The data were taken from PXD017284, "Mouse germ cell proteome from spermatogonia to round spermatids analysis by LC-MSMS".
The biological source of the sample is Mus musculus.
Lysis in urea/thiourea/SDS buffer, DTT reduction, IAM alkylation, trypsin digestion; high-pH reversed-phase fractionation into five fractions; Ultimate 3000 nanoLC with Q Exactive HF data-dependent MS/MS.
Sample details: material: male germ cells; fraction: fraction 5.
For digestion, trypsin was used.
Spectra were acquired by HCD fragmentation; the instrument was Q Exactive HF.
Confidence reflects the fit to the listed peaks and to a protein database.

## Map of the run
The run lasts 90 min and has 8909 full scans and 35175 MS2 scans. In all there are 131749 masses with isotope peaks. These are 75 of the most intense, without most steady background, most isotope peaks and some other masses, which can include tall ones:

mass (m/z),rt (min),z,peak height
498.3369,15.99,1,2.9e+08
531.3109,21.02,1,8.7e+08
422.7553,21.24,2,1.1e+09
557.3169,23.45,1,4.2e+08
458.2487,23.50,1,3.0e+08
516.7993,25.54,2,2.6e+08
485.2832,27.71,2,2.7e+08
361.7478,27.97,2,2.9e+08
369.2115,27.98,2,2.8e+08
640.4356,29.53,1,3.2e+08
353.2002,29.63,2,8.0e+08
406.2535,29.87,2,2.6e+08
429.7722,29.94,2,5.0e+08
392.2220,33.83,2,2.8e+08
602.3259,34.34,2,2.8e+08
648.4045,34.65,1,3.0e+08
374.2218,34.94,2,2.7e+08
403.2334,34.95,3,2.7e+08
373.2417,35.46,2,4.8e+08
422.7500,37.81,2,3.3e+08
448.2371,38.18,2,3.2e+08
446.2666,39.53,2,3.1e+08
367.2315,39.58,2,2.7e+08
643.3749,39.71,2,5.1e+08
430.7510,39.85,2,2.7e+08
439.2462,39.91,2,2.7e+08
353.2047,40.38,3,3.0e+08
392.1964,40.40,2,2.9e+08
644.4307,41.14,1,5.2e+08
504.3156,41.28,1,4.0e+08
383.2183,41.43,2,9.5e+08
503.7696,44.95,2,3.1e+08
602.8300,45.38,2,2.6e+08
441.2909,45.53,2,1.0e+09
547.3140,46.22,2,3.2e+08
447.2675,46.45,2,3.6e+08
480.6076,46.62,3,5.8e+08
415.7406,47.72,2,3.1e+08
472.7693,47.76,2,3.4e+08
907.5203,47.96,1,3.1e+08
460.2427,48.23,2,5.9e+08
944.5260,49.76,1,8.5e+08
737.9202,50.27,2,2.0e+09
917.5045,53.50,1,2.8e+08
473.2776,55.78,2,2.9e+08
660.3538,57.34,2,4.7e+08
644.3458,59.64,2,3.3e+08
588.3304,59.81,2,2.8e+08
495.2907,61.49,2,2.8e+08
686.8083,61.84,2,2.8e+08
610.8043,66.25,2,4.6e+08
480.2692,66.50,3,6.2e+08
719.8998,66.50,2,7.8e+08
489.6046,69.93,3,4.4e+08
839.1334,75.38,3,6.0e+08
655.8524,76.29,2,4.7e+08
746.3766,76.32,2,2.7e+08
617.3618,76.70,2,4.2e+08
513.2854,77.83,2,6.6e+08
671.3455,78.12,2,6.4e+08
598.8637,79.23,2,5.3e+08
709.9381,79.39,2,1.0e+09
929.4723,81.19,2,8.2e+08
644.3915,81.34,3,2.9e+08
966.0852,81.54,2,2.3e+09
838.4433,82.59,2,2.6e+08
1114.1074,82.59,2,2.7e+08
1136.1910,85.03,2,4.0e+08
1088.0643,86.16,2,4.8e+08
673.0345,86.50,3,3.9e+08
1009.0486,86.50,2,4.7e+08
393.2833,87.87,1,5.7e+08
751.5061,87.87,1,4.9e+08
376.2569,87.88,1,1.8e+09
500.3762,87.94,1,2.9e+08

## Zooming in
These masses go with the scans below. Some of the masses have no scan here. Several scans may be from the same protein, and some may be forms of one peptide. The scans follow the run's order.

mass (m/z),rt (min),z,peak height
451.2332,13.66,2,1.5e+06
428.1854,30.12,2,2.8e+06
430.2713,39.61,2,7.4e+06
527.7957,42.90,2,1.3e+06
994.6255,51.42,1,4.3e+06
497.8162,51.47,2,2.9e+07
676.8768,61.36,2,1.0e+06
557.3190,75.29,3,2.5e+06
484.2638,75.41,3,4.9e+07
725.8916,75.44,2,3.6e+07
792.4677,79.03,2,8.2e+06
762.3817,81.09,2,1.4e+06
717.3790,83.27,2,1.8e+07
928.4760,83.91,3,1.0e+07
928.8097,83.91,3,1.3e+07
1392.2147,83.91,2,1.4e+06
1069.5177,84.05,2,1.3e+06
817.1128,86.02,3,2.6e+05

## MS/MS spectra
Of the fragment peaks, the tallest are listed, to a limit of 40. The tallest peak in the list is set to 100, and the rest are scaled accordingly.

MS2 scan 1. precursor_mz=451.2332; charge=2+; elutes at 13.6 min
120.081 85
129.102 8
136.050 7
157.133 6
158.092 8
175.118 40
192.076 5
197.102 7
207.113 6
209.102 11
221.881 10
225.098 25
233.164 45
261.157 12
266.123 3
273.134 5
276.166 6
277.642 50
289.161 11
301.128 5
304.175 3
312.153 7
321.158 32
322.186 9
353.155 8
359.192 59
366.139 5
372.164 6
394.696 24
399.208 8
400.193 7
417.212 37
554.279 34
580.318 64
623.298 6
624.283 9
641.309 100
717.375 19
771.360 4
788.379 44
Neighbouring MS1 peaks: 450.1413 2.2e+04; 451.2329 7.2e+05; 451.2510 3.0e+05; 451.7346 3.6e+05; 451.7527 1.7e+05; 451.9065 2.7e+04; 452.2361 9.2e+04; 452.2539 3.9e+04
Interpreted peaks:
- imm(F), 120.08
- y1-NH3, 158.09
- y1, 175.12
- internal SH-CO, 197.10
- internal SH, 225.10
- a2, 233.16
- b2, 261.16
- internal HQ, 266.12
- y4^2+, 277.64
- y2, 289.16
- y5-H2O^2+, 312.15
- y5^2+, 321.16
- internal SHQ, 353.16
- internal FSH, 372.16
- y6^2+, 394.70
- y3-H2O, 399.21
- y3-NH3, 400.19
- y4, 554.28
- y5-H2O, 623.30
- y5-NH3, 624.28
- y5, 641.31
- y6, 788.38
Match: IFSHQNR
ID confidence: 95%

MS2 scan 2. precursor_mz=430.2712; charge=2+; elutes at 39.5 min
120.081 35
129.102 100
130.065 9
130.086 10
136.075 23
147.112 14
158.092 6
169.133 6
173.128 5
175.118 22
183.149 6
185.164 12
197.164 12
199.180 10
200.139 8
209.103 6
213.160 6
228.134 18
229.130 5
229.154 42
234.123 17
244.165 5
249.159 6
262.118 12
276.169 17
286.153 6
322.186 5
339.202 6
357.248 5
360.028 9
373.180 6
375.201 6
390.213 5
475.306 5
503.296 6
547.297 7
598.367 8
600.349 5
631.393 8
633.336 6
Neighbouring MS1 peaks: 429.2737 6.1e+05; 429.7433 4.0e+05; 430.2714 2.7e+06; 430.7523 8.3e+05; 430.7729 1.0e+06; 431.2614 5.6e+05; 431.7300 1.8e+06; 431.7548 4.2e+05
Interpreted peaks: none
Match: unassigned

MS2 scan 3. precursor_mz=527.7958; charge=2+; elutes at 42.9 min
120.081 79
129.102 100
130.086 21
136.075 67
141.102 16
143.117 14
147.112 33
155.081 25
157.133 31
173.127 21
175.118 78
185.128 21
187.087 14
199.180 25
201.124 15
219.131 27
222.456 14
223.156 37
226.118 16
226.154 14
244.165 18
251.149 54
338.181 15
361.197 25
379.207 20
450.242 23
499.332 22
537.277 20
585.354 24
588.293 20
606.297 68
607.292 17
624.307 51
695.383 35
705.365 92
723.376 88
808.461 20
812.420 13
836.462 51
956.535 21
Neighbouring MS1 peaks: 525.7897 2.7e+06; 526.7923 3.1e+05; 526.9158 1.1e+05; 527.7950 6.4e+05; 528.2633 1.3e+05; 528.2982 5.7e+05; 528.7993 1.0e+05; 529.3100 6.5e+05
Interpreted peaks:
- y2-H2O, 201.12
- y2, 219.13
- a2, 223.16
- b2, 251.15
- b3-H2O, 361.20
- b3, 379.21
- b4, 450.24
- b5, 537.28
- b6-H2O, 606.30
- b6, 624.31
- a7, 695.38
- b7-H2O, 705.37
- b7, 723.38
- a8, 808.46
- b8, 836.46
Match: HLQASSVLIS
ID confidence: 99%

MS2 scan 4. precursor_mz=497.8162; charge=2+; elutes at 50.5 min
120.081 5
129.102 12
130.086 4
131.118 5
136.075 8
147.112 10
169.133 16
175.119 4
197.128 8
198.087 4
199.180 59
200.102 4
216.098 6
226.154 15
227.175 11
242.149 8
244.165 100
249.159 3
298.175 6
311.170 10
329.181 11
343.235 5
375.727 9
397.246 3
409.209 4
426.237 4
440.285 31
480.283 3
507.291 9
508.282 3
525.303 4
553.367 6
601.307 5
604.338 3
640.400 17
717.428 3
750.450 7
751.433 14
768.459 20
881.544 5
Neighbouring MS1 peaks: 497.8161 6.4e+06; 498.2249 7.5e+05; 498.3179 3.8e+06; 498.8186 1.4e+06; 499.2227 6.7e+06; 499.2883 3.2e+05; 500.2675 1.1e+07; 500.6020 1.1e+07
Interpreted peaks:
- y1-H2O, 129.10
- y1-NH3, 130.09
- y1, 147.11
- internal PV-CO, 169.13
- internal PV, 197.13
- internal QS-H2O, 198.09
- a2, 199.18
- internal QS, 216.10
- y2-H2O, 226.15
- b2, 227.18
- internal LQ, 242.15
- y2, 244.17
- internal SLP, 298.18
- internal LQS-H2O, 311.17
- internal LQS, 329.18
- y3, 343.24
- y7-H2O^2+, 375.73
- internal SLPV, 397.25
- internal QSLP, 426.24
- y4, 440.29
- y5, 553.37
- y6, 640.40
- y7-H2O, 750.45
- y7-NH3, 751.43
- y7, 768.46
- y8, 881.54
Match: LLQSLPVPK
ID confidence: 99%

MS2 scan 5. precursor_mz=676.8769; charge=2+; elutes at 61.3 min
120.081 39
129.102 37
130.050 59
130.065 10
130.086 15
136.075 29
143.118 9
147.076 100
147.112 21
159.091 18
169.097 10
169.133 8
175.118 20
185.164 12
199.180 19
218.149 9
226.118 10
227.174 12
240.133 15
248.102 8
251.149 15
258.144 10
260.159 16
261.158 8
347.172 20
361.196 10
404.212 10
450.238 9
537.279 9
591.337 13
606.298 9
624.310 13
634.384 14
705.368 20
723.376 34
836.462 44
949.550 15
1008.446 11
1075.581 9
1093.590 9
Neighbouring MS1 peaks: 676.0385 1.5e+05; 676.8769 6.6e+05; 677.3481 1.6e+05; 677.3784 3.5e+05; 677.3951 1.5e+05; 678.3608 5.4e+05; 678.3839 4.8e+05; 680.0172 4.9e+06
Against scan 3, this peptide measures about 298.16 Da heavier. Shared peaks include that scan's b2, b4, b5, b6, b7 and b8.
Interpreted peaks:
- y1-NH3, 130.05
- y1, 147.08
- internal LI-CO, 199.18
- internal LI, 227.17
- internal ISG-H2O, 240.13
- b2, 251.15
- internal ISG, 258.14
- y2, 260.16
- b3-H2O, 361.20
- y4, 404.21
- b4, 450.24
- b5, 537.28
- b6-H2O, 606.30
- b6, 624.31
- b7-H2O, 705.37
- b7, 723.38
- b8, 836.46
- b9, 949.55
- b11-H2O, 1075.58
- b11, 1093.59
Match: HLQASSVLISGLQ
ID confidence: 99%

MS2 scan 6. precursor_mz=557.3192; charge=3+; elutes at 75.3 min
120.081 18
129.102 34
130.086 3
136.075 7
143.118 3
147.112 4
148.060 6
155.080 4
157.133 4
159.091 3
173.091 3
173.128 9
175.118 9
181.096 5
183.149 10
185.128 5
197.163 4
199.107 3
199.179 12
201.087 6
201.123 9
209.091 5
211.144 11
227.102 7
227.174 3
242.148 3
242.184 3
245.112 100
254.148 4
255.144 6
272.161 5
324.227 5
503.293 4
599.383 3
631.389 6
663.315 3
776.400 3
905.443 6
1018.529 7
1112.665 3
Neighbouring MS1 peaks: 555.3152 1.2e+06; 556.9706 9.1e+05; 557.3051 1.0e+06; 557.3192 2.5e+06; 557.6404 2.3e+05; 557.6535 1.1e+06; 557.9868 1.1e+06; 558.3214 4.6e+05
Interpreted peaks:
- imm(F), 120.08
- y1, 148.06
- internal LA-CO, 157.13
- internal AE-CO, 173.09
- internal SL-CO, 173.13
- internal PL-CO, 183.15
- internal LA, 185.13
- internal LL-CO, 199.18
- internal AE, 201.09
- internal SL, 201.12
- internal PL, 211.14
- y2-H2O, 227.10
- internal LL, 227.17
- b2, 242.18
- y2, 245.11
- internal PLL, 324.23
- b4, 503.29
- b5, 631.39
- b10, 1112.67
Match: KINFKPLLASLAEPE
ID confidence: 90%

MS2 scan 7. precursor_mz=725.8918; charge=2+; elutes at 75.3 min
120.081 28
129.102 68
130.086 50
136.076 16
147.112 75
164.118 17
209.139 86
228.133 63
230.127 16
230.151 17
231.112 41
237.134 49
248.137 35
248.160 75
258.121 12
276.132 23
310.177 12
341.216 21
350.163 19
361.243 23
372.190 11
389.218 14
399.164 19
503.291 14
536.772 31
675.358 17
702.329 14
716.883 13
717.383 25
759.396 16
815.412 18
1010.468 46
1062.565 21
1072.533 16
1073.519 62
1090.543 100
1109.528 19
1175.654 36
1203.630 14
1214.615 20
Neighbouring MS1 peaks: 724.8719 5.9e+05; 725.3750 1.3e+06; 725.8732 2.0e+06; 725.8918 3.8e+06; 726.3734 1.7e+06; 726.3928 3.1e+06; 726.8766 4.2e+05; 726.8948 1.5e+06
Interpreted peaks:
- imm(F), 120.08
- y1-H2O, 129.10
- y1-NH3, 130.09
- y1, 147.11
- y2-H2O, 230.15
- a2, 248.14
- y2, 248.16
- b2-H2O, 258.12
- b2, 276.13
- y3, 361.24
- b3-NH3, 372.19
- b3, 389.22
- internal PWD, 399.16
- b8-H2O^2+, 536.77
- b5-NH3, 675.36
- parent-H2O^2+, 716.88
- parent-NH3^2+, 717.38
- y6, 759.40
- y8, 1062.57
- b8-H2O, 1072.53
- b8-NH3, 1073.52
- b8, 1090.54
- y9, 1175.65
- b9, 1203.63
Match: QFLFRPWDITK
ID confidence: 99%

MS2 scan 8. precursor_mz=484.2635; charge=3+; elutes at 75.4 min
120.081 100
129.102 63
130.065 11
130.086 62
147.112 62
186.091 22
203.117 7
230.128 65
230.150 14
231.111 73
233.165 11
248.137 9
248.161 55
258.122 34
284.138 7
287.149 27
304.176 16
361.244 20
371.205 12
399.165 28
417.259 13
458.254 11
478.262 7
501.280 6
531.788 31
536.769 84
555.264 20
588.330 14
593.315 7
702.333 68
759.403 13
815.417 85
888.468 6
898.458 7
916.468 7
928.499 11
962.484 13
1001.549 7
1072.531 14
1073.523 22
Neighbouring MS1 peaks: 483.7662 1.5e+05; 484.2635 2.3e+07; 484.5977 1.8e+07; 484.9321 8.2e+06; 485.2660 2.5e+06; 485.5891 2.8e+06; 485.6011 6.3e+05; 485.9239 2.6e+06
The same neutral mass as scan 7, in a different charge state and at about the same time. The peaks in common include that scan's y1, y2, y3 and y6.
Interpreted peaks:
- imm(F), 120.08
- y1-H2O, 129.10
- y1-NH3, 130.09
- y1, 147.11
- y4-NH3^2+, 230.13
- y2-H2O, 230.15
- a2, 248.14
- y2, 248.16
- b2-H2O, 258.12
- internal PW, 284.14
- internal FR, 304.18
- y3, 361.24
- b3-H2O, 371.21
- internal PWD, 399.17
- internal LFR, 417.26
- y7^2+, 458.25
- parent-H2O^3+, 478.26
- y8^2+, 531.79
- b8-H2O^2+, 536.77
- internal RPWD, 555.26
- y9^2+, 588.33
- b9-H2O^2+, 593.32
- y6, 759.40
- b8-H2O, 1072.53
- b8-NH3, 1073.52
Match: QFLFRPWDITK
ID confidence: 99%

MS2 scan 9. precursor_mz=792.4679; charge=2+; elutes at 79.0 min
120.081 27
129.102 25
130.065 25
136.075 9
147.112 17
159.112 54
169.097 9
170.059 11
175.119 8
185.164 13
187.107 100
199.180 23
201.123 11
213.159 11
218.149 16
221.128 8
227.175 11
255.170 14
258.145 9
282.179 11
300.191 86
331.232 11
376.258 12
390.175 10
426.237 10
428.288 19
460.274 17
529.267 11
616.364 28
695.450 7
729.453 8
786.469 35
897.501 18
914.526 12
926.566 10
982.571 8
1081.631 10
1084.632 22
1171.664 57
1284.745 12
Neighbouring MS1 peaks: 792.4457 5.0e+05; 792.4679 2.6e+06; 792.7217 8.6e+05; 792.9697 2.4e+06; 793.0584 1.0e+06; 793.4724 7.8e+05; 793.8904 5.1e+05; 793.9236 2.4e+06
Interpreted peaks:
- y1-H2O, 129.10
- y1, 147.11
- a2, 159.11
- b2-H2O, 169.10
- internal VL-CO, 185.16
- b2, 187.11
- internal LI-CO, 199.18
- y2-NH3, 201.12
- internal VL, 213.16
- y2, 218.15
- internal LI, 227.18
- internal ISG, 258.15
- b3-H2O, 282.18
- b3, 300.19
- y3, 331.23
- y4, 460.27
- y6, 616.36
- y7, 729.45
- y8, 786.47
- y9-NH3, 897.50
- y9, 914.53
- y11, 1084.63
- y12, 1171.66
- y13, 1284.75
Match: SVLISGLQGLGVEIAK
ID confidence: 99%

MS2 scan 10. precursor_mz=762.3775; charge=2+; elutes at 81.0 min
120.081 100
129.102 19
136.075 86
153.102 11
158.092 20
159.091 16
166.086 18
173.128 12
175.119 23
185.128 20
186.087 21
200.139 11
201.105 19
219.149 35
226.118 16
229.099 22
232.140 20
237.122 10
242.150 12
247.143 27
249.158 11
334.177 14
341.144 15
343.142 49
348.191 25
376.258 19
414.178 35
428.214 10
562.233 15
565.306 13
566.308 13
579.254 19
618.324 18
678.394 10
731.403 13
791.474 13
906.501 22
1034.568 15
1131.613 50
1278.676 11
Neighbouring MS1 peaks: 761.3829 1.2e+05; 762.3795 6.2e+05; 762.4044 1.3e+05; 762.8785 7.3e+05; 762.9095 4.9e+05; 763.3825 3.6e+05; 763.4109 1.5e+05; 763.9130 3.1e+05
Interpreted peaks:
- imm(F), 120.08
- imm(Y), 136.08
- y1, 166.09
- b2, 185.13
- y2, 237.12
- internal VAA, 242.15
- internal AYV, 334.18
- internal PMN, 343.14
- b3, 348.19
- internal APMN, 414.18
- y5-NH3, 562.23
- y5, 579.25
Match: LAYVAAGDLAPMNAF
ID confidence: 75%

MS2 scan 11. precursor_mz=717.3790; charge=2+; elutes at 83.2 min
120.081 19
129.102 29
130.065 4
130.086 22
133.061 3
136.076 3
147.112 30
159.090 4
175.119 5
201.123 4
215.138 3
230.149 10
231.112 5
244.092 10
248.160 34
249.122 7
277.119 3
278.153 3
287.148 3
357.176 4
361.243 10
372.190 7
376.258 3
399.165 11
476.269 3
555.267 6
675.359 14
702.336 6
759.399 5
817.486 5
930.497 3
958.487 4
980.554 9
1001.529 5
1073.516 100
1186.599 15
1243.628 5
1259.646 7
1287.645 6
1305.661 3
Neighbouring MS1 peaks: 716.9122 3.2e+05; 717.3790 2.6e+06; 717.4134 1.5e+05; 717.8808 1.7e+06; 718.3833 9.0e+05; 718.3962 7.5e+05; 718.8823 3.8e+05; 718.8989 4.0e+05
Relative to scan 8, the neutral mass is about 17.03 Da lighter. Shared peaks include scan 8's y1, y2, y3 and y6.
Interpreted peaks:
- imm(F), 120.08
- y1-H2O, 129.10
- y1-NH3, 130.09
- y1, 147.11
- imm(W), 159.09
- internal IT, 215.14
- y2-H2O, 230.15
- a2, 231.11
- y2, 248.16
- y3, 361.24
- b3, 372.19
- internal PWD, 399.17
- y4, 476.27
- internal RPWD, 555.27
- b5, 675.36
- y6, 759.40
- a7, 930.50
- b7, 958.49
- b8, 1073.52
- b9, 1186.60
- a10, 1259.65
- b10, 1287.65
Match: (pyro)-QFLFRPWDITK
ID confidence: 99%

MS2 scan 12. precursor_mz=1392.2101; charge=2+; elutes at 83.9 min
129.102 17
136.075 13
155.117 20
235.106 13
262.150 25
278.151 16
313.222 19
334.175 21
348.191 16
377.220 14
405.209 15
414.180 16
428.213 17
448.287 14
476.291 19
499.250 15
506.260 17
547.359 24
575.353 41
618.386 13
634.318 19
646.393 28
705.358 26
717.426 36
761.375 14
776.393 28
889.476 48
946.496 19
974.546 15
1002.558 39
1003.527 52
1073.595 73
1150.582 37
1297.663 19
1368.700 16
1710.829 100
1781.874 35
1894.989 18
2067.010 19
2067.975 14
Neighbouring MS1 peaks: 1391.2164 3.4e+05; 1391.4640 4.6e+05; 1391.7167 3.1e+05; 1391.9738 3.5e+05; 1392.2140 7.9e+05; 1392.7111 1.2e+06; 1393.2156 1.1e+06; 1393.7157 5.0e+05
Interpreted peaks:
- y1-H2O, 129.10
- imm(Y), 136.08
- internal AY, 235.11
- y2, 278.15
- b3, 313.22
- internal AYV, 334.18
- internal LAY, 348.19
- y3, 377.22
- internal AYVA, 405.21
- internal APMN, 414.18
- internal AQEV, 428.21
- a4, 448.29
- b4, 476.29
- y4, 506.26
- a5, 547.36
- b5, 575.35
- y5, 634.32
- b6, 646.39
- y6, 705.36
- b7, 717.43
- y7, 776.39
- b9, 889.48
- y9, 946.50
- b10, 1002.56
- y10, 1003.53
- b11, 1073.60
- y11, 1150.58
- y12, 1297.66
- y13, 1368.70
- y16, 1710.83
- y17, 1781.87
- b19, 1894.99
- y20, 2067.01
Match: KLAYVAAGDLAPMNAFFGGLAAQEVMK
ID confidence: 99%

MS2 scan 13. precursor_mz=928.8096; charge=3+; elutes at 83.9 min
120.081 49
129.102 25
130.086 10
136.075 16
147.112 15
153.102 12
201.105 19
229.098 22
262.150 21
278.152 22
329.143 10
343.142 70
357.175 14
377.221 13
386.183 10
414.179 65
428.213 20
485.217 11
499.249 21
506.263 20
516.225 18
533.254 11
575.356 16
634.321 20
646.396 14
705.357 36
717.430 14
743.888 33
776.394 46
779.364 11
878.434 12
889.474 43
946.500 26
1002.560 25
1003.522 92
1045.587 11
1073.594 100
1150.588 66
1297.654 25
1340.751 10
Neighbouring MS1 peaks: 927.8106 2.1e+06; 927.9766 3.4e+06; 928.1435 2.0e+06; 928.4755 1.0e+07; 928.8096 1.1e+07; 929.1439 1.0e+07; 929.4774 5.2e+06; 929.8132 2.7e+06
Interpreted peaks:
- imm(F), 120.08
- y1-H2O, 129.10
- y1-NH3, 130.09
- imm(Y), 136.08
- y1, 147.11
- internal PM-CO, 201.11
- internal PM, 229.10
- y2, 278.15
- internal AQE, 329.14
- internal PMN, 343.14
- internal QEV, 357.18
- y3, 377.22
- internal APMN, 414.18
- internal AQEV, 428.21
- y4, 506.26
- b5, 575.36
- y5, 634.32
- b6, 646.40
- y6, 705.36
- b7, 717.43
- b15^2+, 743.89
- y7, 776.39
- b9, 889.47
- y9, 946.50
- b10, 1002.56
- y10, 1003.52
- b11, 1073.59
- y11, 1150.59
- y12, 1297.65
Match: KLAYVAAGDLAPMNAFFGGLAAQEVMK at M+1
ID confidence: 99%

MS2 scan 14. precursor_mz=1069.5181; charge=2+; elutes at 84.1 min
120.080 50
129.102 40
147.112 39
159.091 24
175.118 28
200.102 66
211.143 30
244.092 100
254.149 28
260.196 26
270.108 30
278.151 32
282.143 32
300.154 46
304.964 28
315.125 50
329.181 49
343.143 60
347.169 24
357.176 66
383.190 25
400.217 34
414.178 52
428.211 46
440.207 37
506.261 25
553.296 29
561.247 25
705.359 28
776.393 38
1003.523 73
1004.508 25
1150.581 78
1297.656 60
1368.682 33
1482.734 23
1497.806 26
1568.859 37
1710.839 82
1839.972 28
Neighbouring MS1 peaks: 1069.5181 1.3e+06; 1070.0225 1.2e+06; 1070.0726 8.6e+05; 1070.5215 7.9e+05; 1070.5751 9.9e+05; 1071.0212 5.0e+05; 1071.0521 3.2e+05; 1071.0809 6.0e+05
Compared with scan 12, this peptide measures about 645.38 Da lighter. Recurring here: that scan's y4, y6, y7, y10, y11, y12, y13 and y16. Shifted by that mass: scan 12's b9 to 244.09 (b3 here), b10 to 357.18 (b4 here), b11 to 428.21 (b5 here).
Interpreted peaks:
- imm(F), 120.08
- y1-H2O, 129.10
- y1, 147.11
- internal AQ, 200.10
- b3, 244.09
- y2, 278.15
- internal DLA, 300.15
- a4, 329.18
- internal PMN, 343.14
- b4, 357.18
- a5, 400.22
- internal APMN, 414.18
- b5, 428.21
- y4, 506.26
- internal PMNAF, 561.25
- y6, 705.36
- y7, 776.39
- y10, 1003.52
- y11, 1150.58
- y12, 1297.66
- y13, 1368.68
- y14, 1482.73
- y16, 1710.84
Match: AGDLAPMNAFFGGLAAQEVMK
ID confidence: 99%

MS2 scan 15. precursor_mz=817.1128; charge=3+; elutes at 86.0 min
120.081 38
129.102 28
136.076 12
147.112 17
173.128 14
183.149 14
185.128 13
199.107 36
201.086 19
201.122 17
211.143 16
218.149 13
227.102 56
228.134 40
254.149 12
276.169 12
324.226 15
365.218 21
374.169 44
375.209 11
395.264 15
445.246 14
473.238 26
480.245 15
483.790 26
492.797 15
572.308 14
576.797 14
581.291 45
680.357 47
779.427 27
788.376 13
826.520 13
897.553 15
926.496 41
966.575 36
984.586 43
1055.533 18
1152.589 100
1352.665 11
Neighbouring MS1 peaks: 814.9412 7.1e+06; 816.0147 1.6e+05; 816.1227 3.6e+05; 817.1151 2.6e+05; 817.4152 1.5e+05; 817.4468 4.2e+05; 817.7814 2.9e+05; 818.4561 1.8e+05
Interpreted peaks:
- imm(F), 120.08
- y1-H2O, 129.10
- y1, 147.11
- internal PL-CO, 183.15
- internal LA, 185.13
- internal EP-CO, 199.11
- internal AE, 201.09
- y2-NH3, 201.12
- internal PL, 211.14
- y2, 218.15
- internal EP, 227.10
- b2, 228.13
- internal FK, 276.17
- internal PLL, 324.23
- y3, 365.22
- internal PEF, 374.17
- internal PLLA, 395.26
- internal PEFV, 473.24
- y4, 480.25
- b9-H2O^2+, 483.79
- b9^2+, 492.80
- internal PEFVV, 572.31
- y10^2+, 576.80
- y5, 581.29
- y6, 680.36
- y7, 779.43
- b7, 826.52
- b8, 897.55
- y8, 926.50
- b9-H2O, 966.58
- b9, 984.59
- y9, 1055.53
- y10, 1152.59
- y12, 1352.67
Match: INFKPLLASLAEPEFVVTDFAK
ID confidence: 99%

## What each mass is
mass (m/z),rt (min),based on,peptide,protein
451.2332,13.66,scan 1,IFSHQNR,Uba1y
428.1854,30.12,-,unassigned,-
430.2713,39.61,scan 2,unassigned,-
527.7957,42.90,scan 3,HLQASSVLIS,Uba1y
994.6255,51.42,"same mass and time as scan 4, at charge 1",LLQSLPVPK,Uba1y
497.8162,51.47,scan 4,LLQSLPVPK,Uba1y
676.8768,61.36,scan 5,HLQASSVLISGLQ,Uba1y
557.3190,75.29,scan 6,KINFKPLLASLAEPE,Uba1y
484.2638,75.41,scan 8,QFLFRPWDITK,Uba1y
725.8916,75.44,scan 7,QFLFRPWDITK,Uba1y
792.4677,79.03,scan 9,SVLISGLQGLGVEIAK,Uba1y
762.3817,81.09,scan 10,LAYVAAGDLAPMNAF (uncertain),"Uba1y, if the peptide is right"
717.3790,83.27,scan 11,(pyro)-QFLFRPWDITK,Uba1y
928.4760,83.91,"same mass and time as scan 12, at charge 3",KLAYVAAGDLAPMNAFFGGLAAQEVMK,Uba1y
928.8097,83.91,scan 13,KLAYVAAGDLAPMNAFFGGLAAQEVMK at M+1,Uba1y
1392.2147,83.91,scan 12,KLAYVAAGDLAPMNAFFGGLAAQEVMK,Uba1y
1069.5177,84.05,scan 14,AGDLAPMNAFFGGLAAQEVMK,Uba1y
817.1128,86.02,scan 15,INFKPLLASLAEPEFVVTDFAK,Uba1y

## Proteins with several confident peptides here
- Scans 1, 3, 4, 5, 6, 7, 8, 9, 11, 12, 13, 14 and 15: 10 peptides of Ubiquitin-like modifier-activating enzyme 1 Y (Uba1y, P31254). These scans cover residues 68-88, 299-321, 384-410, 515-525, 544-550 and 789-797 of its 1058 residues. Scan 10 may belong here too.